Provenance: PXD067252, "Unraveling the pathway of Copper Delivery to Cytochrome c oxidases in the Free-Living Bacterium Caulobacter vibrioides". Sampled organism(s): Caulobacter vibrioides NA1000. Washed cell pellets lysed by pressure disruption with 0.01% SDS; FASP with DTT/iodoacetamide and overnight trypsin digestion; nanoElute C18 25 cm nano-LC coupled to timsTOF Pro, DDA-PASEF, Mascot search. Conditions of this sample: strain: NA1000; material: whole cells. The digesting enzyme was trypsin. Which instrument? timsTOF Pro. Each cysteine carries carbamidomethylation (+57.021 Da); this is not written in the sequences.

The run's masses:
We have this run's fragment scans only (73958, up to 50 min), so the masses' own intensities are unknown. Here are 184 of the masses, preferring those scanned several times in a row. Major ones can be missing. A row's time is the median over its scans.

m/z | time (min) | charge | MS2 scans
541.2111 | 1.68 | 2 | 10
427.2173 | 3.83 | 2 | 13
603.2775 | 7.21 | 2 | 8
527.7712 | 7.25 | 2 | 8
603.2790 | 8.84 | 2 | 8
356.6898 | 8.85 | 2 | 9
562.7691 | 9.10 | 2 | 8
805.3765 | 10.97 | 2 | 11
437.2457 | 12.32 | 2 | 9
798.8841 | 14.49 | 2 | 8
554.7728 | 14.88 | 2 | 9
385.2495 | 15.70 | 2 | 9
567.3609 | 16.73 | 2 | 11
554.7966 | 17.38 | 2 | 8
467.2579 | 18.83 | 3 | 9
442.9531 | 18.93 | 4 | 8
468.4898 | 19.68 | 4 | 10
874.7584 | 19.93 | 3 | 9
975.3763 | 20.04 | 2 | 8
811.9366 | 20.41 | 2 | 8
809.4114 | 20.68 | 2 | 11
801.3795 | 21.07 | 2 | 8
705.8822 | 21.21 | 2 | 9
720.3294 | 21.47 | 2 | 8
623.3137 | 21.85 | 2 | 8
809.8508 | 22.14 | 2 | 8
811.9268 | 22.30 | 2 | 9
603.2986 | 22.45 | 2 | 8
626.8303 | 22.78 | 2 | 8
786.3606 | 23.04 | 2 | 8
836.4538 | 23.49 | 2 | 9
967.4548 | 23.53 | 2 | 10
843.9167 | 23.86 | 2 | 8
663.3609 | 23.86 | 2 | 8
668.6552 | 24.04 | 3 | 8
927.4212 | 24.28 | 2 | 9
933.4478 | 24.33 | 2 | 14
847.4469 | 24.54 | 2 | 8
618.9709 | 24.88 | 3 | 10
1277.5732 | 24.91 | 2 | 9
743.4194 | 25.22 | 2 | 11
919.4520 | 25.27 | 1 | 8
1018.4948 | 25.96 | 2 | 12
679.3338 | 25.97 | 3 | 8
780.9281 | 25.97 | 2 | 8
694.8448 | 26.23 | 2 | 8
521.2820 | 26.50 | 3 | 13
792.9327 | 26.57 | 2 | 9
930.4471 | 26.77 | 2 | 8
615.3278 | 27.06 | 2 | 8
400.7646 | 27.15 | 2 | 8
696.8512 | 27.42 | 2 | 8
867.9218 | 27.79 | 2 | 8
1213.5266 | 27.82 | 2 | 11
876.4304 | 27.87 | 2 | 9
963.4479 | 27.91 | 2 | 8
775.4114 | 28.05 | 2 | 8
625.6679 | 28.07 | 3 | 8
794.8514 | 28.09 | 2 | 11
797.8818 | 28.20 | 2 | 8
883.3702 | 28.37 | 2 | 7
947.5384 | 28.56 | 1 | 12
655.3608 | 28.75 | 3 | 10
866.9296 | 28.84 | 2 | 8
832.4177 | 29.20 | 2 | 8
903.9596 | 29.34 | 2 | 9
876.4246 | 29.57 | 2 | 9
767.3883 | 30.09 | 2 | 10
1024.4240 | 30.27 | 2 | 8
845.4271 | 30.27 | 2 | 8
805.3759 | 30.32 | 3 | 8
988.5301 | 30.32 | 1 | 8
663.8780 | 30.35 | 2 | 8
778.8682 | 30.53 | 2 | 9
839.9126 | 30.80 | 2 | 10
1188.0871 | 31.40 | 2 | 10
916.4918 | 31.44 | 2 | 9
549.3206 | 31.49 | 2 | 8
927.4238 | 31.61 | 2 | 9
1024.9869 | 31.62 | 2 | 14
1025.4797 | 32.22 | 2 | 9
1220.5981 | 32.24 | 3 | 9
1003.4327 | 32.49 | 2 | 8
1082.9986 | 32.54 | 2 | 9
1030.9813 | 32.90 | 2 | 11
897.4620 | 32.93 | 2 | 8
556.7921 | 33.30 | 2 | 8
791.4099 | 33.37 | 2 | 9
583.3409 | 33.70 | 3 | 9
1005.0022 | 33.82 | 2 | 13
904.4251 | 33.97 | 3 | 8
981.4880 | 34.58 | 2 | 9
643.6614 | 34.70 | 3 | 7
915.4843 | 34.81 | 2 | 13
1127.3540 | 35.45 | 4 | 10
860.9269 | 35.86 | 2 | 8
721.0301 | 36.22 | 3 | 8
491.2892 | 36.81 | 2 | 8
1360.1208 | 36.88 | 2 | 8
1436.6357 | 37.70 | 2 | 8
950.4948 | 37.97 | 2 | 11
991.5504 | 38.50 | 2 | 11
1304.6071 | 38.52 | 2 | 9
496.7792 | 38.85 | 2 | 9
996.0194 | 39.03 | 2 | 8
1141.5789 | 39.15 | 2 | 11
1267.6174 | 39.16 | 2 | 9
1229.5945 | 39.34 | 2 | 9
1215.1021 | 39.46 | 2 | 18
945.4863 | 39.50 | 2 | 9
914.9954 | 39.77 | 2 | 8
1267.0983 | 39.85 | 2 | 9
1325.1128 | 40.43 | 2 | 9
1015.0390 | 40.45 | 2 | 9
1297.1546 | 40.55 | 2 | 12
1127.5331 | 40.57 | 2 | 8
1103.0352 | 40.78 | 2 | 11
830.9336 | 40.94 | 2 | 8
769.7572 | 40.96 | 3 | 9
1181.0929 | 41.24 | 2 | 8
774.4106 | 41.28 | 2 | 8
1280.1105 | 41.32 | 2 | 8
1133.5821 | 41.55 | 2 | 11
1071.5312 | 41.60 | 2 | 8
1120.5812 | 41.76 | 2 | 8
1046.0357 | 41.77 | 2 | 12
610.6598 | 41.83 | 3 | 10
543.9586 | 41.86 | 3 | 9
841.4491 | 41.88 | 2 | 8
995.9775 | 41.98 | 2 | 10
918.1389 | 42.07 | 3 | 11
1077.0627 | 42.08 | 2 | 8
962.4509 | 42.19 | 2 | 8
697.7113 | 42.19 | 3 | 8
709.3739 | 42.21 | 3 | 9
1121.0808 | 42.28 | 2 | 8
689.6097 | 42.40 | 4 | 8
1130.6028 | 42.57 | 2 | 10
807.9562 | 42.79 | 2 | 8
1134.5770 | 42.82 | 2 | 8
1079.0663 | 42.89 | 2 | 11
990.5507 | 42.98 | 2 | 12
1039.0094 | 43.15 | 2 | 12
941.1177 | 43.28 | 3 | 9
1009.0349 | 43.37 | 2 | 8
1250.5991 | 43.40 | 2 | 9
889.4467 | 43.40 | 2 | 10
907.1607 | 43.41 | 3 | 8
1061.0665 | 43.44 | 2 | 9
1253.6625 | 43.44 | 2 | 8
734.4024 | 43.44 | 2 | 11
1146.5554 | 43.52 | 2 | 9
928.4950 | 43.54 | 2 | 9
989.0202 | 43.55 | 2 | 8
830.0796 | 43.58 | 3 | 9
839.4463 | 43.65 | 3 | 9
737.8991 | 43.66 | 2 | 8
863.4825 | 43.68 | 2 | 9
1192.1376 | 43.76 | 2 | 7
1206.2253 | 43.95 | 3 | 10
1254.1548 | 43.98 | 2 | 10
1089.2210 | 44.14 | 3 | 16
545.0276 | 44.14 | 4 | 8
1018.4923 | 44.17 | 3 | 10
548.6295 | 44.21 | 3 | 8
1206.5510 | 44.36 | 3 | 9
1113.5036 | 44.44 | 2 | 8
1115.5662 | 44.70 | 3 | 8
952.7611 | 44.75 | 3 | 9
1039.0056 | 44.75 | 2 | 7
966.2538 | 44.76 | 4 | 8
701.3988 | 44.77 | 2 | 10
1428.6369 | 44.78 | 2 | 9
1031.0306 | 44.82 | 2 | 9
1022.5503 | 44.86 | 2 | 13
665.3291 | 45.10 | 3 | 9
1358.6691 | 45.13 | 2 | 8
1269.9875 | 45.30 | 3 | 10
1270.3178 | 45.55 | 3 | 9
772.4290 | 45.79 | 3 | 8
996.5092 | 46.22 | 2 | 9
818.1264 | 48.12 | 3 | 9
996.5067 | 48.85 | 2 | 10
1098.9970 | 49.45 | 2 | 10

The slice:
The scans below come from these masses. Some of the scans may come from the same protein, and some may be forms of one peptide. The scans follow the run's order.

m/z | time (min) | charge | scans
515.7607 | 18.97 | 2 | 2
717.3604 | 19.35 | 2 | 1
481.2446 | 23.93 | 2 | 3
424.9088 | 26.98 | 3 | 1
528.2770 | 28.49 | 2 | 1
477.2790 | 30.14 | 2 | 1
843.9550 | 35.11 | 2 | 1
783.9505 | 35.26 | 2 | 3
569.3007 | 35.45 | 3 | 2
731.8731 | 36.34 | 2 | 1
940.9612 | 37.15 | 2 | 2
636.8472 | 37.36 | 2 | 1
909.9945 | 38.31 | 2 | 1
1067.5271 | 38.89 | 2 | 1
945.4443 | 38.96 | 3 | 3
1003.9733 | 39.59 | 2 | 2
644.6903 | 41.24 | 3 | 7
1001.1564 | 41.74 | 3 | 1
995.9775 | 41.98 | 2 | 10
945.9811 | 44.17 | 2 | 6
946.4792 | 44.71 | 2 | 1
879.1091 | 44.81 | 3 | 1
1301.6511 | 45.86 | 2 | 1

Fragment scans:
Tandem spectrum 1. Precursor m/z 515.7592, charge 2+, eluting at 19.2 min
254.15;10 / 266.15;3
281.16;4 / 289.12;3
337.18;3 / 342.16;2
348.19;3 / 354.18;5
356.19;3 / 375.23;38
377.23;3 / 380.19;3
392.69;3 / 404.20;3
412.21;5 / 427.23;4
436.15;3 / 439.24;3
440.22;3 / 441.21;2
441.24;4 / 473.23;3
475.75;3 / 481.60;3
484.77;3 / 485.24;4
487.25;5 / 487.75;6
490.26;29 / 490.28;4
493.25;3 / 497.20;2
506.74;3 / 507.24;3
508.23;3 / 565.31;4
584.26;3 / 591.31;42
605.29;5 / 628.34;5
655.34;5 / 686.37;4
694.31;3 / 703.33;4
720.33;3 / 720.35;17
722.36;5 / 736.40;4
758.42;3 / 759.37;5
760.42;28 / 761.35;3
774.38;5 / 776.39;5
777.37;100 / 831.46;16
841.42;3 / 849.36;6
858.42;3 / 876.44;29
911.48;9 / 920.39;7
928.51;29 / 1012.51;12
Likeliest peptide: GPVGETN[+0.9840]SLR
Estimated probability: 99%
Source protein: Bifunctional protein PutA (putA, A0A0H3C5Q1)
Assignments: 777.37 y7; 591.31 y5; 375.23 y3; 876.44 y8; 490.26 y4; 720.35 y6; 254.15 b3; 487.75 y9^2 isotope; 487.25 y9^2; 759.37 y7-H2O; 703.33 y6-NH3; 858.42 y8-H2O; 440.22 b5; 507.24 p-NH3^2; 473.23 y4-NH3

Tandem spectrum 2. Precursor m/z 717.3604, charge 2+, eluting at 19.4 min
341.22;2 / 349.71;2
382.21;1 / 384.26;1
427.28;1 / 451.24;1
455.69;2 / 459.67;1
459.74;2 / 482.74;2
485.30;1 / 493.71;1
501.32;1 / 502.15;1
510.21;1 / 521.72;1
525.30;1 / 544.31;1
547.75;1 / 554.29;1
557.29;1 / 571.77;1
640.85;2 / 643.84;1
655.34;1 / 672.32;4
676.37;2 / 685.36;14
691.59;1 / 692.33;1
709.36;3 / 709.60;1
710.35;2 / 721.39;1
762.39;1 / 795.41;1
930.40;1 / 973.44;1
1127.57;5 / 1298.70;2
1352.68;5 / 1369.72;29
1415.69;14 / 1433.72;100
Likeliest peptide: QLVESDM[+15.9949]NGLRR
Estimated probability: 90%
Assignments: 1433.72 p; 685.36 p-CH4SO^2; 672.32 b6; 341.22 b3; 482.74 y8^2; 427.28 y3-NH3; 762.39 y6; 557.29 b5; 501.32 y4

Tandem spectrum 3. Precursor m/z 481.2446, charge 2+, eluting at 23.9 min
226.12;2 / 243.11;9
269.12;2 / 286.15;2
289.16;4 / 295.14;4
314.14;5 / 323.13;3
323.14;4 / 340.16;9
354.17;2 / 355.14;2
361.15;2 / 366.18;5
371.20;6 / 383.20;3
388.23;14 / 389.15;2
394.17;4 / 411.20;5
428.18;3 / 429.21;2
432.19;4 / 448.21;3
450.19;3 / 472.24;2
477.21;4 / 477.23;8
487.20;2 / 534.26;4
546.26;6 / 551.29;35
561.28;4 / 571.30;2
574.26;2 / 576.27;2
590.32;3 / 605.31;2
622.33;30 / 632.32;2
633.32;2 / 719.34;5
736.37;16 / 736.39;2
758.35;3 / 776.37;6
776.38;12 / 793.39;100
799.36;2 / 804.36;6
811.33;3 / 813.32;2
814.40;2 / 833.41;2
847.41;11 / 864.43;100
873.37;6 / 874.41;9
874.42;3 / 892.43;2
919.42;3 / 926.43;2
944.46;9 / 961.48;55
Likeliest peptide: PAGNAYVNR
Estimated probability: 99%
Source protein: Bifunctional protein PutA (putA, A0A0H3C5Q1)
Assignments: 864.43 y8; 793.39 y7; 961.48 p; 551.29 y4; 622.33 y5; 736.37 y6; 388.23 y3; 847.41 y8-NH3; 243.11 int AGN; 340.16 b4; 546.26 a6; 776.37 y7-NH3; 371.20 y3-NH3; 719.34 y6-NH3; 411.20 b5; 289.16 y2; 534.26 y4-NH3; 394.17 b5-NH3; 323.14 b4-NH3; 383.20 a5; 472.24 p-H2O^2; 574.26 b6; 226.12 b3; 605.31 y5-NH3

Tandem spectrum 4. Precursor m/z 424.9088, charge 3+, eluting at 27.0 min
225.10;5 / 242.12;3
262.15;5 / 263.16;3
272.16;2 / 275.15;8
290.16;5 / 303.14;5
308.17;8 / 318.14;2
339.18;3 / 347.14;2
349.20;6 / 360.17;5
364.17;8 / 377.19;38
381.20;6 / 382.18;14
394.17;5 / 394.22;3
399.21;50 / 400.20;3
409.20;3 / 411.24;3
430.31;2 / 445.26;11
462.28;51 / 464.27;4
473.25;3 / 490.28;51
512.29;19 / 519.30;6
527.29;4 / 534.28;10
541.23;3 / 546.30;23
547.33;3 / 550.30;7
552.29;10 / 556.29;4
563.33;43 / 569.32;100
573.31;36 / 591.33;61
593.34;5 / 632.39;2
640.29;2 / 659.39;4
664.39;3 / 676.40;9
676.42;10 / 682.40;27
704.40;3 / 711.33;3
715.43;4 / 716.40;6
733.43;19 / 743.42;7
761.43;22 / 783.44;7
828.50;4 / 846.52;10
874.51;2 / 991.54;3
Likeliest peptide: RYGLTLGIHSR
Estimated probability: 99%
Source protein: Bifunctional protein PutA (putA, A0A0H3C5Q1)
Assignments: 569.32 y5; 591.33 b5; 462.28 a4; 490.28 b4; 399.21 y3; 563.33 a5; 377.19 b3; 573.31 b5-H2O; 682.40 y6; 761.43 b7; 512.29 y4; 733.43 a7; 382.18 y3-NH3; 552.29 y5-NH3; 846.52 a8; 783.44 y7; 743.42 b7-H2O; 550.30 y10-NH3^2; 349.20 a3; 381.20 y3-H2O; 303.14 b2-NH3; 360.17 b3-NH3; 262.15 y2; 225.10 int HS; 473.25 b4-NH3; 664.39 y6-H2O; 704.40 b6; 272.16 int GLT; 874.51 b8

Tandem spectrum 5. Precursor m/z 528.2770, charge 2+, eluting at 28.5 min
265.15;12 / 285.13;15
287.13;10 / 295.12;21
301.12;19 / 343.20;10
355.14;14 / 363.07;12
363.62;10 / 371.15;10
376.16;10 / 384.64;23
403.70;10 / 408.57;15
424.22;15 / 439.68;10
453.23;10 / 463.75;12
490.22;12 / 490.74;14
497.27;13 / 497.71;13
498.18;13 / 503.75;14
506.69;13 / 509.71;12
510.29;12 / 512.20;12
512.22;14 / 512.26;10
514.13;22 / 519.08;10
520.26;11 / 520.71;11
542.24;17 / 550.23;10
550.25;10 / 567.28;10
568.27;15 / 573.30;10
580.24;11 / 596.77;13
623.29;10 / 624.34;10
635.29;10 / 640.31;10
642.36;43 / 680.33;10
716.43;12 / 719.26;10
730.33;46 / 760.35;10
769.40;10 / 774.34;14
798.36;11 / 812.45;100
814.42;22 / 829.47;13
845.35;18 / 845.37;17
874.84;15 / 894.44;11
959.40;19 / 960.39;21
Likeliest peptide: DQGLDPIAAR
Estimated probability: 90%
Source protein: Bacteriophage P4 integrase (CCNA_00480, A0A0H3C4S6)
Assignments: 812.45 y8; 642.36 y6; 301.12 b3; 512.20 b5-NH3; 624.34 y6-H2O

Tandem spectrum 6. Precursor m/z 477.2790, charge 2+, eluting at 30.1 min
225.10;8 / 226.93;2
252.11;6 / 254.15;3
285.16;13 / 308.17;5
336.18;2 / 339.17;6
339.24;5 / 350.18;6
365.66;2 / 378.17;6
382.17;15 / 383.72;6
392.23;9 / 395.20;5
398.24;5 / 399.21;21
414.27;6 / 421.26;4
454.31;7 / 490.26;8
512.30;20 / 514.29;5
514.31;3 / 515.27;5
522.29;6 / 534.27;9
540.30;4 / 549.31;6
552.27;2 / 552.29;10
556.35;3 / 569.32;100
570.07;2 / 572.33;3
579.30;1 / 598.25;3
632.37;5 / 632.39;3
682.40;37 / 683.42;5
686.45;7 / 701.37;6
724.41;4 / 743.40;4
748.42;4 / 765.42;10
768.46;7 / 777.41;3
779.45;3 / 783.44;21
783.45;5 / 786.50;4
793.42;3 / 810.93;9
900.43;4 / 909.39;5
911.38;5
Compared with scan 4, this peptide measures about 319.16 Da lighter. The peaks in common include that scan's y3, y4, y5, y6 and y7.
Likeliest peptide: GLTLGIHSR
Estimated probability: 99%
Source protein: Bifunctional protein PutA (putA, A0A0H3C5Q1)
Assignments: 569.32 y5; 682.40 y6; 399.21 y3; 512.30 y4; 285.16 y5^2; 765.42 y7-H2O; 552.29 y5-NH3; 392.23 y7^2; 225.10 int HS; 308.17 int GIH; 783.45 y7; 254.15 b3-H2O; 779.45 b8

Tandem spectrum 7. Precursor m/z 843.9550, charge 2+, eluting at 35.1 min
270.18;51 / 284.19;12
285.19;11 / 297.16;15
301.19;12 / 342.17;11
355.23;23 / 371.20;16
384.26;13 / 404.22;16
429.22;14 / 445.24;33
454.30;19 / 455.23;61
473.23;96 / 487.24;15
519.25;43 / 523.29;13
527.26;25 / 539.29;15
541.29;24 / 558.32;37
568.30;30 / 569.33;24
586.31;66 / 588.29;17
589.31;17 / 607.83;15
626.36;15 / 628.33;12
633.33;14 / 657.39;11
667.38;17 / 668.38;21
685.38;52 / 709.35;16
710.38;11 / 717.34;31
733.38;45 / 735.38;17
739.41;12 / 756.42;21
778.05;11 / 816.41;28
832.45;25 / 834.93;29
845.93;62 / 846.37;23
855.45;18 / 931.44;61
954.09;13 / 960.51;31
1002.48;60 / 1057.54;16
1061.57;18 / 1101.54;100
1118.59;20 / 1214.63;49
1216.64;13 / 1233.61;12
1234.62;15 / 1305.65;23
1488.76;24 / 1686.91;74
Likeliest peptide: VVALADGTQVTLDGATR
Estimated probability: 99%
Source protein: FecR family protein (CCNA_01188, A0A0H3C6Q0)
Assignments: 1101.54 y11-NH3; 270.18 b3; 733.38 y7; 519.25 y5; 960.51 y9; 834.93 p-H2O^2; 832.45 y8; 569.33 b6; 1488.76 y15; 355.23 int VALA; 1118.59 y11; 454.30 b5; 1061.57 y10; 855.45 b9; 404.22 y4; 709.35 y14^2; 1234.62 y12 isotope; 626.36 b7; 1233.61 y12

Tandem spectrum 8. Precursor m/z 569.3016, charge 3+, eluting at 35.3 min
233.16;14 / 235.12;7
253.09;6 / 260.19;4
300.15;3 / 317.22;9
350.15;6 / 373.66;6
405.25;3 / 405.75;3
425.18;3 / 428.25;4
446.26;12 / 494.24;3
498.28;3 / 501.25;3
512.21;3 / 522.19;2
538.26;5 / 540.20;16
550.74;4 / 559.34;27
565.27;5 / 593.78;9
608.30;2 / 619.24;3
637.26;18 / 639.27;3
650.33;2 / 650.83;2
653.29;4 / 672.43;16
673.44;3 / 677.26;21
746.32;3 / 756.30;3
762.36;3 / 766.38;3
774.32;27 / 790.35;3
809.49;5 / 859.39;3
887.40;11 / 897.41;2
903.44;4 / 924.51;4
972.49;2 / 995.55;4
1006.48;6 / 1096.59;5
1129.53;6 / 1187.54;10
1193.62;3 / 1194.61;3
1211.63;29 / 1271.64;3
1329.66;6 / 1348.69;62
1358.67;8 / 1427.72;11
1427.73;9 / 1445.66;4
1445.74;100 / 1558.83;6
Likeliest peptide: FLPHDTADHIIEGLK
Estimated probability: 99%
Source protein: Bifunctional protein PutA (putA, A0A0H3C5Q1)
Assignments: 1445.74 y13; 1348.69 y12; 1211.63 y11; 559.34 y5; 637.26 int PHDTAD; 672.43 y6; 233.16 a2; 446.26 y4; 1427.73 y13-H2O; 317.22 y3; 235.12 int PH; 1129.53 b10-H2O; 350.15 int PHD; 1558.83 y14; 253.09 int HD; 809.49 y7; 1096.59 y10; 565.27 b10-H2O^2; 924.51 y8; 995.55 y9; 260.19 y2; 428.25 y4-H2O; 300.15 int IEG; 498.28 y9^2; 405.75 y7^2 isotope; 405.25 y7^2; 425.18 int HDTA; 1193.62 y11-H2O; 1194.61 y11-NH3; 897.41 b8

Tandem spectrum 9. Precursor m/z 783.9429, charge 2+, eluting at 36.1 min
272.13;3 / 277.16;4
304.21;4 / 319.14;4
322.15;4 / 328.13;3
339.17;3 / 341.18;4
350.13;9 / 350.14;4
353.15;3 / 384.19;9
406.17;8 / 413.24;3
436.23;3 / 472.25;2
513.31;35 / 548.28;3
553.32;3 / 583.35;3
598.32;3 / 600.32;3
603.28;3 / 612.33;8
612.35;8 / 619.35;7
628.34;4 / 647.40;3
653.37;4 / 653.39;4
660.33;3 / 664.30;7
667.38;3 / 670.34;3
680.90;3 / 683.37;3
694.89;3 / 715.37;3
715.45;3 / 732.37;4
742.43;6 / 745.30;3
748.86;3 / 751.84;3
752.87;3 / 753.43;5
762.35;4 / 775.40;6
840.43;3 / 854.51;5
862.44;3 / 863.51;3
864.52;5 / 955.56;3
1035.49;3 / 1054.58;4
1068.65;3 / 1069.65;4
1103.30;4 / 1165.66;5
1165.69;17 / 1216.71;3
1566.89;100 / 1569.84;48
Likeliest peptide: ASDKPITIIDPALGR
Estimated probability: 99%
Source protein: FecR family protein (CCNA_01188, A0A0H3C6Q0)
Assignments: 1566.89 p; 513.31 y5; 1165.69 y11; 384.19 b4-H2O; 612.33 b6; 854.51 y8; 628.34 y6; 653.39 int PITIID; 341.18 int DKP; 1054.58 b10; 1069.65 y10 isotope; 583.35 y11^2; 955.56 y9; 647.40 y12^2; 1068.65 y10

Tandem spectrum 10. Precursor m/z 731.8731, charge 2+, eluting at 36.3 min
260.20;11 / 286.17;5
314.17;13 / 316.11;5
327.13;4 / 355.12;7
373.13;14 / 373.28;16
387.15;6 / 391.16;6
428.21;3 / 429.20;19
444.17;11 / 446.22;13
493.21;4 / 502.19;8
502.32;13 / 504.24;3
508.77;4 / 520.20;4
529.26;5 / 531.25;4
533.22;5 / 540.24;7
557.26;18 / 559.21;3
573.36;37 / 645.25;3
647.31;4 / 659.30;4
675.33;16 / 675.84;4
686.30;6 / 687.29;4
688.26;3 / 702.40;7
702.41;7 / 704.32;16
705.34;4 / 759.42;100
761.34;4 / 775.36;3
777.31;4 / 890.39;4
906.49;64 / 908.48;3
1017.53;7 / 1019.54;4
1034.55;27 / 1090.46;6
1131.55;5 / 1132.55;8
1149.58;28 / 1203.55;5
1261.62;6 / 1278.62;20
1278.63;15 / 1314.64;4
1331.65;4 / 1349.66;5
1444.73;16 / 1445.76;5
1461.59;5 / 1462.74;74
Likeliest peptide: LAEDQFGEAEILK
Estimated probability: 99%
Source protein: Bifunctional protein PutA (putA, A0A0H3C5Q1)
Assignments: 759.42 y7; 1462.74 p; 906.49 y8; 573.36 y5; 1149.58 y10; 1034.55 y9; 1278.62 y11; 429.20 b4; 557.26 b5; 704.32 b6; 373.28 y3; 675.33 y12^2; 373.13 int EDQ; 314.17 b3; 502.32 y4; 444.17 int AEDQ; 260.20 y2; 1132.55 y10-NH3; 355.12 int EDQ-H2O; 1017.53 y9-NH3; 702.41 y6; 686.30 b6-H2O; 387.15 int GEAE; 391.16 int DQF; 1261.62 y11-NH3; 1090.46 b10; 316.11 int AED; 1131.55 y10-H2O; 529.26 a5; 286.17 a3; 1349.66 y12; 1203.55 b11; 890.39 b8; 687.29 b6-NH3; 508.77 y9-H2O^2; 520.20 int EDQF; 761.34 b7; 1331.65 y12-H2O

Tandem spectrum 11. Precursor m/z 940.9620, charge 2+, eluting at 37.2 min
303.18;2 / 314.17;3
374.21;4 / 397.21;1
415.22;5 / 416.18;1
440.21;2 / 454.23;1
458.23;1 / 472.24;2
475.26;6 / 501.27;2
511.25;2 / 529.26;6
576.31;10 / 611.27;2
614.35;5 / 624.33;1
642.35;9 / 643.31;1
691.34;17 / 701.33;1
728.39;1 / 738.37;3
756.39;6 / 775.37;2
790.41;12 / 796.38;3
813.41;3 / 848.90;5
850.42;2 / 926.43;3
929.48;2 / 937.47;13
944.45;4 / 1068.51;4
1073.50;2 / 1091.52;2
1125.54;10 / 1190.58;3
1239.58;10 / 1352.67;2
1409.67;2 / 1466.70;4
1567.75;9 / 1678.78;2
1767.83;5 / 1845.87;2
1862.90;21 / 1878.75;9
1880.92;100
Likeliest peptide: IAETGGLNGMFVDTTAQR
Estimated probability: 99%
Source protein: Bifunctional protein PutA (putA, A0A0H3C5Q1)
Assignments: 1880.92 p; 691.34 y6; 937.47 y8; 790.41 y7; 1239.58 y11; 1125.54 y10; 576.31 y5; 642.35 b7; 1567.75 y15; 756.39 b8; 529.26 b6; 475.26 y4; 614.35 a7; 415.22 b4; 848.90 y16^2; 1767.83 y17; 1466.70 y14; 944.45 b10; 1068.51 y9; 374.21 y3; 813.41 b9; 796.38 b9-NH3; 1190.58 b12; 314.17 b3; 472.24 b5; 511.25 b6-H2O; 303.18 y2; 501.27 a6; 1091.52 b11; 1678.78 y16-H2O; 1352.67 y12; 1409.67 y13; 775.37 y15-H2O^2; 624.33 b7-H2O; 454.23 b5-H2O; 397.21 b4-H2O; 728.39 a8

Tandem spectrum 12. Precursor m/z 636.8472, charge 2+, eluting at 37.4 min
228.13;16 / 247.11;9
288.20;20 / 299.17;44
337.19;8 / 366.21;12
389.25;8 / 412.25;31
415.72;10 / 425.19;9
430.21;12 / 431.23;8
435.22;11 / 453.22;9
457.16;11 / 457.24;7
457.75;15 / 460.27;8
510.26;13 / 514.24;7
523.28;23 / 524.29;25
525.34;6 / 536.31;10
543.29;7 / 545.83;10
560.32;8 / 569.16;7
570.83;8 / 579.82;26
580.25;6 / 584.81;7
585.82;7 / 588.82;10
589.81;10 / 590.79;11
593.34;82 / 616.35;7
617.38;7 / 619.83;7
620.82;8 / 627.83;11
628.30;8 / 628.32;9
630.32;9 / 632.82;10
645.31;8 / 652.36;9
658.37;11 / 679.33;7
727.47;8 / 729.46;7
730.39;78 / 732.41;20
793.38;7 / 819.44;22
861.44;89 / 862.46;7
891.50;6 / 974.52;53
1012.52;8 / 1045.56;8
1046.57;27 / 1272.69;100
Likeliest peptide: NLALMHGFTIR
Estimated probability: 99%
Source protein: FecR family protein (CCNA_01188, A0A0H3C6Q0)
Assignments: 861.44 y7; 593.34 y5; 730.39 y6; 974.52 y8; 299.17 b3; 412.25 b4; 579.82 y10^2; 523.28 y9^2; 288.20 y2; 228.13 b2; 627.83 p-H2O^2; 536.31 y4; 389.25 y3; 1045.56 y9; 431.23 y7^2; 570.83 y10-H2O^2; 543.29 b5

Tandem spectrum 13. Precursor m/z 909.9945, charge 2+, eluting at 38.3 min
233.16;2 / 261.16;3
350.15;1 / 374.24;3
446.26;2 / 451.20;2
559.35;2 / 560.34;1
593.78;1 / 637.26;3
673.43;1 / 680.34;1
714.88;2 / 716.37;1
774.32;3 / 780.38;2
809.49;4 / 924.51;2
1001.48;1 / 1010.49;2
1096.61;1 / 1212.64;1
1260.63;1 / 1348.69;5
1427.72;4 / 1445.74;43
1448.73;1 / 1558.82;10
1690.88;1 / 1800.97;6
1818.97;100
Compared with scan 8, this peptide measures about 113.09 Da heavier. The peaks in common include scan 8's y4, y5, y7, y8, y10, y12, y13 and y14. Moved by the same mass: scan 8's b8 to 1010.49 (b9 here).
Likeliest peptide: LFLPHDTADHIIEGLK
Estimated probability: 99%
Source protein: Bifunctional protein PutA (putA, A0A0H3C5Q1)
Assignments: 1818.97 p; 1445.74 y13; 1558.82 y14; 1348.69 y12; 809.49 y7; 1427.72 y13-H2O; 374.24 b3; 261.16 b2; 637.26 int PHDTAD; 446.26 y4; 233.16 a2; 559.35 y5; 1010.49 b9; 924.51 y8; 780.38 b14^2; 350.15 int PHD; 1260.63 b11; 1096.61 y10

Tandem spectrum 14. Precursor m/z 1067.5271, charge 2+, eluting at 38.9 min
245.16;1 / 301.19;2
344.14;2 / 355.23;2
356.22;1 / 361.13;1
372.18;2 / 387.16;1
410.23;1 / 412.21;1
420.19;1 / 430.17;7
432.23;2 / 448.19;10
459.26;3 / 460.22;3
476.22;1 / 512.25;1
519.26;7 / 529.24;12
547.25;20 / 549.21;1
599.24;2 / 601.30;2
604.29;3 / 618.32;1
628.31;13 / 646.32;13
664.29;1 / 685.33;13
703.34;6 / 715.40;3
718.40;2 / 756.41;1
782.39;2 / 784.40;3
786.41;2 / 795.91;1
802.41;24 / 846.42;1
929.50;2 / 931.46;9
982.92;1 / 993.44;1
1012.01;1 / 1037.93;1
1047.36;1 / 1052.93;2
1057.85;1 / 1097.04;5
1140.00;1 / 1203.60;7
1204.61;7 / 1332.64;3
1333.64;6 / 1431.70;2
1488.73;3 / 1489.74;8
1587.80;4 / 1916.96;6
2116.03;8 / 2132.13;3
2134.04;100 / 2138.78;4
Likeliest peptide: SMTGAVVGVQ[+0.9840]PFGGEGLSGTGPK
Estimated probability: 90%
Source protein: Bifunctional protein PutA (putA, A0A0H3C5Q1)
Assignments: 2134.04 p; 802.41 b9; 547.25 b6; 646.32 b7; 628.31 b7-H2O; 685.33 b8-H2O; 529.24 b6-H2O; 448.19 b5; 931.46 b10; 430.17 b5-H2O; 519.26 a6; 1204.61 y13 isotope; 1203.60 y13; 703.34 b8; 1587.80 y17; 1332.64 y14; 1488.73 y16; 459.26 y5; 784.40 b9-H2O; 1431.70 y15; 301.19 y3; 355.23 int VVGV; 420.19 a5

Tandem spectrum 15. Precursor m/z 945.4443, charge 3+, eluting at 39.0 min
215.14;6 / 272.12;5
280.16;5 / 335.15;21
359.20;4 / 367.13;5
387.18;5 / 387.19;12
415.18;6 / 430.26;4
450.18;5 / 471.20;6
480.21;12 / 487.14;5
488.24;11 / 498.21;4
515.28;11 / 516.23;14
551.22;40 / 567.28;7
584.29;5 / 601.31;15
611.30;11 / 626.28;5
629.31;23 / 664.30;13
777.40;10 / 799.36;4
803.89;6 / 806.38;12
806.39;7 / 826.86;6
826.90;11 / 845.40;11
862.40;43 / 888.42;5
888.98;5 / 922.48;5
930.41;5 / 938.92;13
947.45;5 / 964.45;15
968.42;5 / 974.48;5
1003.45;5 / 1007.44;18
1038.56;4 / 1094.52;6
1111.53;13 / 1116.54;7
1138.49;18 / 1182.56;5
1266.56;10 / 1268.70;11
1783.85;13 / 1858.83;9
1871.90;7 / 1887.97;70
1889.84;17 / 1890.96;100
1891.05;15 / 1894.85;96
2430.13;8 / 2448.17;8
Likeliest peptide: GETVGAALTSHEDLDGVAFTGGTDTAWR
Estimated probability: 60%
Source protein: Bifunctional protein PutA (putA, A0A0H3C5Q1), if the peptide is right
Assignments: 862.40 b18^2; 964.45 y9; 1111.53 y10; 806.38 y7; 387.19 b4; 826.90 b17^2; 515.28 y4-H2O; 845.40 y8-H2O; 2430.13 y24-H2O; 2448.17 y24; 1182.56 y11; 359.20 a4

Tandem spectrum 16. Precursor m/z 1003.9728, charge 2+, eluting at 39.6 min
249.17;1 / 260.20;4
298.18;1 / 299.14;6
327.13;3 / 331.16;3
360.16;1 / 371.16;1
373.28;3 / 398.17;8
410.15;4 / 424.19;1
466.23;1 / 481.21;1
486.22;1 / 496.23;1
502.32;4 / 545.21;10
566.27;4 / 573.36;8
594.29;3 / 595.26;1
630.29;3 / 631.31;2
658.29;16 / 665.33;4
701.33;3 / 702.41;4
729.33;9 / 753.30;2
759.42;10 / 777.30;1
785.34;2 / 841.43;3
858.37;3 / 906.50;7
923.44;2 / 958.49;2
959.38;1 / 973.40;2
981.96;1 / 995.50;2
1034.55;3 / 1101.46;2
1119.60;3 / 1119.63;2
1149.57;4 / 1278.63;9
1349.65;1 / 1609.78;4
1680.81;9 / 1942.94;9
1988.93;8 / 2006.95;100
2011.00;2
Relative to scan 10, the neutral mass is about 544.20 Da heavier. The peaks in common include scan 10's y5, y6, y7, y8, y9, y10, y11 and y12. Shifted by that mass: that scan's b3 to 858.37 (b7 here), b4 to 973.40 (b8 here), b5 to 1101.46 (b9 here).
Likeliest peptide: YYAM[+15.9949]LAEDQFGEAEILK
Estimated probability: 99%
Source protein: Bifunctional protein PutA (putA, A0A0H3C5Q1)
Assignments: 2006.95 p; 658.29 b5; 545.21 b4; 759.42 y7; 1680.81 y15; 1278.63 y11; 729.33 b6; 398.17 b3; 573.36 y5; 906.50 y8; 299.14 a2; 260.20 y2; 1149.57 y10; 502.32 y4; 665.33 b6-CH4SO; 702.41 y6; 1609.78 y14; 1034.55 y9; 858.37 b7; 327.13 b2; 373.28 y3; 594.29 b5-CH4SO; 1101.46 b9; 631.31 y11-NH3^2; 973.40 b8; 1349.65 y12

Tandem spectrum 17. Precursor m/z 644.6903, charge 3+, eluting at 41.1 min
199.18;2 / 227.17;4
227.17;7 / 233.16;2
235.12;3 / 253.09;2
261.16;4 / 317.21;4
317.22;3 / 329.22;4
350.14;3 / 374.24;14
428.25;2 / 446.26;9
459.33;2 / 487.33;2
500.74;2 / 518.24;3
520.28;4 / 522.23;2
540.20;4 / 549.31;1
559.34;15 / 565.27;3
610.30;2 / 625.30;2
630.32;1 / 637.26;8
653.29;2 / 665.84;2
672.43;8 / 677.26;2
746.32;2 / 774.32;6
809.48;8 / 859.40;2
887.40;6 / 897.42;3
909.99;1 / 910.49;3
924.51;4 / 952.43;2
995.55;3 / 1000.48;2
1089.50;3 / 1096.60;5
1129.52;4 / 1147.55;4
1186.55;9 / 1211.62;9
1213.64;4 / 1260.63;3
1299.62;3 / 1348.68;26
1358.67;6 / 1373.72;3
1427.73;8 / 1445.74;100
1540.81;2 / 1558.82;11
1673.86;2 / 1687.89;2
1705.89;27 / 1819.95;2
Relative to scan 13, this peptide measures about 113.07 Da heavier. The peaks in common include that scan's y4, y5, y7, y8, y10, y12, y13 and y14. Shifted by that mass: scan 13's b3 to 487.33 (b4 here), b11 to 1373.72 (b12 here).
Likeliest peptide: LLFLPHDTADHIIEGLK
Estimated probability: 99%
Source protein: Bifunctional protein PutA (putA, A0A0H3C5Q1)
Assignments: 1445.74 y13; 1705.89 y15; 1348.68 y12; 559.34 y5; 374.24 b3; 1558.82 y14; 1211.62 y11; 446.26 y4; 1427.73 y13-H2O; 637.26 int PHDTAD; 672.43 y6; 809.48 y7; 227.17 b2; 1096.60 y10; 924.51 y8; 520.28 y14^3; 1260.63 b11; 350.14 int PHD; 1373.72 b12; 995.55 y9; 317.22 y3; 235.12 int PH; 1687.89 y15-H2O; 1540.81 y14-H2O; 665.84 y12-H2O^2; 522.23 int PHDTA; 199.18 a2; 487.33 b4; 253.09 int HD; 459.33 a4; 428.25 y4-H2O; 909.99 y16^2

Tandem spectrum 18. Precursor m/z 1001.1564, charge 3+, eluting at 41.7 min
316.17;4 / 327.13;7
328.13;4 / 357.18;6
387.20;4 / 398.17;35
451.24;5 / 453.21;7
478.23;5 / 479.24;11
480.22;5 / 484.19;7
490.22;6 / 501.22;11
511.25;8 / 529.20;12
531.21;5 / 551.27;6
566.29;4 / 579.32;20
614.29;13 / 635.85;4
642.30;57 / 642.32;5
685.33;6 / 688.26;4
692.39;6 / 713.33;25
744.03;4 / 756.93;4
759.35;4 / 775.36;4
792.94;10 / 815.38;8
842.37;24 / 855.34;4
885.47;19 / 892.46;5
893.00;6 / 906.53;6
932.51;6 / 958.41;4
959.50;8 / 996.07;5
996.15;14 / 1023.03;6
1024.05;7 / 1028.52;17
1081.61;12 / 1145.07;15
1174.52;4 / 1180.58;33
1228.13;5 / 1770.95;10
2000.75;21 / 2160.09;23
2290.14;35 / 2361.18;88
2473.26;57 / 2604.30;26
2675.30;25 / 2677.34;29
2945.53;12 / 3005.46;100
Against scan 16, the neutral mass is about 994.52 Da heavier. The peaks in common include that scan's b2 and b3. Shifted by that mass: that scan's y14 to 2604.30 (y24 here), y15 to 2675.30 (y25 here).
Likeliest peptide: YYAMLAEDQFGEAEILKGPVGETNSLR
Estimated probability: 90%
Source protein: Bifunctional protein PutA (putA, A0A0H3C5Q1)
Assignments: 642.30 b5; 2473.26 y23; 398.17 b3; 1180.58 y22^2; 2604.30 y24; 713.33 b6; 2675.30 y25; 842.37 b7; 2160.09 y20; 579.32 y11^2; 885.47 y17^2; 1145.07 y21^2; 614.29 a5; 529.20 b4; 501.22 a4; 327.13 b2; 1023.03 y19^2; 692.39 y13^2; 1228.13 y23-H2O^2; 316.17 int AML; 756.93 y14^2; 635.85 y12^2

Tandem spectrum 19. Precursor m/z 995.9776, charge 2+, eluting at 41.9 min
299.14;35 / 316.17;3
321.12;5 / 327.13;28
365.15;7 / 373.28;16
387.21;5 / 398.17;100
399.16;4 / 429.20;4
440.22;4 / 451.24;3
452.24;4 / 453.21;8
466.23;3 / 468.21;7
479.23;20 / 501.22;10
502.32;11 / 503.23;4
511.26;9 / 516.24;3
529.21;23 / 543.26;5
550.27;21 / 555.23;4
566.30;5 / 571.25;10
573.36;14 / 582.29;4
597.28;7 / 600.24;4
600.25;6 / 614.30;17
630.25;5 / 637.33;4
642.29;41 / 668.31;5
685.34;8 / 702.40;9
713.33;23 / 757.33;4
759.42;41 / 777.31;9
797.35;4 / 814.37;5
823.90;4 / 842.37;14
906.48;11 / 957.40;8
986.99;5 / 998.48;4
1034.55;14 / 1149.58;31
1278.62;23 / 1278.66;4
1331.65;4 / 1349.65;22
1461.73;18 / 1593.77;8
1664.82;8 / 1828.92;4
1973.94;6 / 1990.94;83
Against scan 16, this peptide measures about 15.99 Da lighter. Shared peaks include scan 16's y5, y6, y7, y8, y9, y10, y11 and y12. Moved by the same mass: that scan's b4 to 529.21, b5 to 642.29, b6 to 713.33, b7 to 842.37, b8 to 957.40.
Likeliest peptide: YYAMLAEDQFGEAEILK
Estimated probability: 99%
Source protein: Bifunctional protein PutA (putA, A0A0H3C5Q1)
Assignments: 398.17 b3; 1990.94 p; 759.42 y7; 642.29 b5; 299.14 a2; 1149.58 y10; 327.13 b2; 1278.62 y11; 713.33 b6; 529.21 b4; 1349.65 y12; 479.23 int YAML; 614.30 a5; 373.28 y3; 842.37 b7; 573.36 y5; 1034.55 y9; 906.48 y8; 502.32 y4; 501.22 a4; 702.40 y6; 1664.82 y15; 685.34 a6; 957.40 b8; 1593.77 y14; 566.30 y10-H2O^2; 986.99 p-H2O^2; 387.21 int AMLA; 823.90 y15-H2O^2; 1331.65 y12-H2O; 429.20 int LAED; 316.17 int AML

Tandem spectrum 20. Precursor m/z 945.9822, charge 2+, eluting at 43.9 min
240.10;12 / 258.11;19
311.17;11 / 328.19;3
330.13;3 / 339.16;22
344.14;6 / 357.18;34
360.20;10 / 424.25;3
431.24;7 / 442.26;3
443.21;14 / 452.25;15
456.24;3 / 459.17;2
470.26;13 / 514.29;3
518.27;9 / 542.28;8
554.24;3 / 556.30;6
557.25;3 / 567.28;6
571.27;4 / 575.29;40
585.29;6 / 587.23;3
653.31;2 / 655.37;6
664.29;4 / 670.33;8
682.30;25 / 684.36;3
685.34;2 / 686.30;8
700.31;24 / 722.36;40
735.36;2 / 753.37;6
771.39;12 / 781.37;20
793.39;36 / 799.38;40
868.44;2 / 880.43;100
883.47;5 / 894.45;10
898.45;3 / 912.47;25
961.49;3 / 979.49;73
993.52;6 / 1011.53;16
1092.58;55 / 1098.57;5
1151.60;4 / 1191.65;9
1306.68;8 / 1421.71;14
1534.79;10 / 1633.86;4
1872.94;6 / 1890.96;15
Likeliest peptide: EQVIDDVIVSAFGSAGQR
Estimated probability: 99%
Source protein: Bifunctional protein PutA (putA, A0A0H3C5Q1)
Assignments: 880.43 y9; 979.49 y10; 1092.58 y11; 575.29 y6; 799.38 b7; 722.36 y7; 793.39 y8; 357.18 b3; 682.30 b6-H2O; 912.47 b8; 700.31 b6; 339.16 b3-H2O; 781.37 b7-H2O; 258.11 b2; 1011.53 b9; 1890.96 p; 452.25 b4-H2O; 1421.71 y14; 443.21 int VIDD; 470.26 b4; 771.39 a7; 240.10 b2-H2O; 360.20 y3; 1534.79 y15; 894.45 b8-H2O; 518.27 y5; 1191.65 y12; 1306.68 y13; 431.24 y4; 344.14 int IDD; 585.29 b5; 567.28 b5-H2O; 993.52 b9-H2O; 1098.57 b10; 1151.60 b11-H2O; 1633.86 y16; 456.24 int QVID; 328.19 int VID; 330.13 int DDV; 961.49 y10-H2O; 442.26 a4

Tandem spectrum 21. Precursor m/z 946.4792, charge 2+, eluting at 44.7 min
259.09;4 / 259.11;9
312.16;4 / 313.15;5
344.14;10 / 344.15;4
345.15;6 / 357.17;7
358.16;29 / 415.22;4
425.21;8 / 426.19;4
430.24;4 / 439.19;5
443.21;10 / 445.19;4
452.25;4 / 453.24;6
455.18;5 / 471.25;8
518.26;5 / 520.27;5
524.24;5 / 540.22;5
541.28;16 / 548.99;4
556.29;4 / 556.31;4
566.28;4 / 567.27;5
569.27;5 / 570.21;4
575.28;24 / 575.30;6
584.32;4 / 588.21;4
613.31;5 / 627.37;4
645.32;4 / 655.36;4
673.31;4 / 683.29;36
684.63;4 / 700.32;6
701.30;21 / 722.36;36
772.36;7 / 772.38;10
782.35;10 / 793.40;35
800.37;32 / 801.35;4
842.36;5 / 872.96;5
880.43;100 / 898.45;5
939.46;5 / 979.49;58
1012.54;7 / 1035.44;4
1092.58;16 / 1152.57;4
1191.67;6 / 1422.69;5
Relative to scan 20, this peptide measures about 0.99 Da heavier. The peaks in common include that scan's y5, y6, y7, y8, y9, y10, y11 and y12. Moved by the same mass: scan 20's b3 to 358.16, b4 to 471.25, b6 to 701.30, b7 to 800.37, b9 to 1012.54.
Likeliest peptide: EQ[+0.9840]VIDDVIVSAFGSAGQR
Estimated probability: 85%
Source protein: Bifunctional protein PutA (putA, A0A0H3C5Q1)
Assignments: 880.43 y9; 979.49 y10; 683.29 b6-H2O; 722.36 y7; 793.40 y8; 800.37 b7; 358.16 b3; 575.28 y6; 701.30 b6; 1092.58 y11; 443.21 int VIDD; 782.35 b7-H2O; 471.25 b4; 1012.54 b9; 1191.67 y12; 453.24 b4-H2O; 518.26 y5; 872.96 y17-H2O^2; 645.32 y13-NH3^2; 259.09 b2; 1152.57 b11-H2O

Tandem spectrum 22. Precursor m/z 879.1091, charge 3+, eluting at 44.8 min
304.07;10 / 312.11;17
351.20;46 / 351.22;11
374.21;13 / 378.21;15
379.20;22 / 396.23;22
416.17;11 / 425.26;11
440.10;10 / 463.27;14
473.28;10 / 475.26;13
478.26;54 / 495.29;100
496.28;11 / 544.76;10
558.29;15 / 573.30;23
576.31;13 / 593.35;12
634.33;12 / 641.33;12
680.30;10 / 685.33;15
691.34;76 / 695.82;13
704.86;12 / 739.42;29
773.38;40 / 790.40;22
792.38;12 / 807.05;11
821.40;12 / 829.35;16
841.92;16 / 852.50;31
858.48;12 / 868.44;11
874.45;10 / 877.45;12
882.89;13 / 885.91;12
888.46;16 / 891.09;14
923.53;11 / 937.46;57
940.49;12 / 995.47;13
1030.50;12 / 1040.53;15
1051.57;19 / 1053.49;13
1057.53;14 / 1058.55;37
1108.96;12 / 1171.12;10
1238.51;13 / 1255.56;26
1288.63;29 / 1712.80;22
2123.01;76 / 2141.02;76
Against scan 11, the neutral mass is about 754.40 Da heavier. Shared peaks include scan 11's y3, y4, y5, y6, y7 and y8.
Likeliest peptide: QGPIVPFIAETGGLNGM[+15.9949]FVDTTAQR
Estimated probability: 99%
Source protein: Bifunctional protein PutA (putA, A0A0H3C5Q1)
Assignments: 495.29 b5; 691.34 y6; 2141.02 y20; 2123.01 y20-H2O; 937.46 y8; 478.26 b5-NH3; 773.38 y7-NH3; 852.50 b8; 739.42 b7; 1255.56 y11; 379.20 b4-NH3; 396.23 b4; 1712.80 y16; 790.40 y7; 378.21 b4-H2O; 558.29 y5-H2O; 374.21 y3; 576.31 y5; 475.26 y4; 792.38 y15^2; 923.53 b9

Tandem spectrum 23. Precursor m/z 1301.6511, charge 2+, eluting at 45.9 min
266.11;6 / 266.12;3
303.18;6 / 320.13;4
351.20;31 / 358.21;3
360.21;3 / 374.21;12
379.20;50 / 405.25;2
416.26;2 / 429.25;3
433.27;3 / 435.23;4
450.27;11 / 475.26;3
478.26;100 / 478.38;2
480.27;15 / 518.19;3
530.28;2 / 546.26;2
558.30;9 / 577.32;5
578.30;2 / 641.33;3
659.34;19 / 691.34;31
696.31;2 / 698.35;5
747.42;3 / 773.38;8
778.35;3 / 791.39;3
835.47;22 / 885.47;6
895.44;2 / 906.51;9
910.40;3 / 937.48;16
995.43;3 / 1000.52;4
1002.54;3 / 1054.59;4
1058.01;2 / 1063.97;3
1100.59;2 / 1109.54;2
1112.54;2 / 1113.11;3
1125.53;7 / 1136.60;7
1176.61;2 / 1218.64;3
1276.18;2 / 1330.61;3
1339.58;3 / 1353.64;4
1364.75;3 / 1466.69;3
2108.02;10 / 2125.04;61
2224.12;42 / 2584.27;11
Against scan 22, the neutral mass is about 33.02 Da lighter. Shared peaks include that scan's y3, y4, y6 and y8.
Likeliest peptide: [-17.0265]-QGPIVPFIAETGGLNGMFVDTTAQR
Estimated probability: 99%
Source protein: Bifunctional protein PutA (putA, A0A0H3C5Q1)
Assignments: 478.26 b5; 2125.04 y20; 379.20 b4; 2224.12 y21; 351.20 a4; 691.34 y6; 835.47 b8; 659.34 int PFIAET; 937.48 y8; 374.21 y3; 450.27 a5; 2108.02 y20-NH3; 558.30 b6-NH3; 906.51 b9; 773.38 y7-NH3; 1125.53 y10; 1136.60 b11; 303.18 y2; 475.26 y4; 266.12 b3; 429.25 int PFIA; 1466.69 y14; 1176.61 b12-NH3; 1112.54 y21^2

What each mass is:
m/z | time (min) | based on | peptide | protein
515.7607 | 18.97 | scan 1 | GPVGETN[+0.9840]SLR | putA
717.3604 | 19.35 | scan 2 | QLVESDM[+15.9949]NGLRR | -
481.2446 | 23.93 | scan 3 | PAGNAYVNR | putA
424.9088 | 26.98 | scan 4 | RYGLTLGIHSR | putA
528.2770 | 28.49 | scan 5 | DQGLDPIAAR | Bacteriophage P4 integrase (A0A0H3C4S6)
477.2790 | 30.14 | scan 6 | GLTLGIHSR | putA
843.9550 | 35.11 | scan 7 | VVALADGTQVTLDGATR | FecR family protein (A0A0H3C6Q0)
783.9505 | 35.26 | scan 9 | ASDKPITIIDPALGR | FecR family protein (A0A0H3C6Q0)
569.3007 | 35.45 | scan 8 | FLPHDTADHIIEGLK | putA
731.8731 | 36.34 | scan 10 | LAEDQFGEAEILK | putA
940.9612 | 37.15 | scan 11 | IAETGGLNGMFVDTTAQR | putA
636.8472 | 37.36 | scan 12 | NLALMHGFTIR | FecR family protein (A0A0H3C6Q0)
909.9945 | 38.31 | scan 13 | LFLPHDTADHIIEGLK | putA
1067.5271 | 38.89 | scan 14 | SMTGAVVGVQ[+0.9840]PFGGEGLSGTGPK | putA
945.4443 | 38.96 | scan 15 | GETVGAALTSHEDLDGVAFTGGTDTAWR (uncertain) | putA, if the peptide is right
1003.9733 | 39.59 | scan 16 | YYAM[+15.9949]LAEDQFGEAEILK | putA
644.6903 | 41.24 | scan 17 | LLFLPHDTADHIIEGLK | putA
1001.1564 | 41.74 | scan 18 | YYAMLAEDQFGEAEILKGPVGETNSLR | putA
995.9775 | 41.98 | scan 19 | YYAMLAEDQFGEAEILK | putA
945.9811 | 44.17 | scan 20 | EQVIDDVIVSAFGSAGQR | putA
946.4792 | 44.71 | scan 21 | EQ[+0.9840]VIDDVIVSAFGSAGQR | putA
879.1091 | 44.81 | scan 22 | QGPIVPFIAETGGLNGM[+15.9949]FVDTTAQR | putA
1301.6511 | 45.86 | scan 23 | [-17.0265]-QGPIVPFIAETGGLNGMFVDTTAQR | putA

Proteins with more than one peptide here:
- Scans 1, 3, 4, 6, 8, 10, 11, 13, 14, 16, 17, 18, 19, 20, 21, 22 and 23: 14 peptides of Bifunctional protein PutA (putA, A0A0H3C5Q1). These scans cover residues 648-674, 780-822, 828-844, 943-953 and 966-997 of its 1029 residues. Scan 15 may belong here too.
- Scans 7, 9 and 12: 3 peptides of FecR family protein (CCNA_01188, A0A0H3C6Q0). These scans cover residues 112-128, 255-269 and 287-297 of its 307 residues.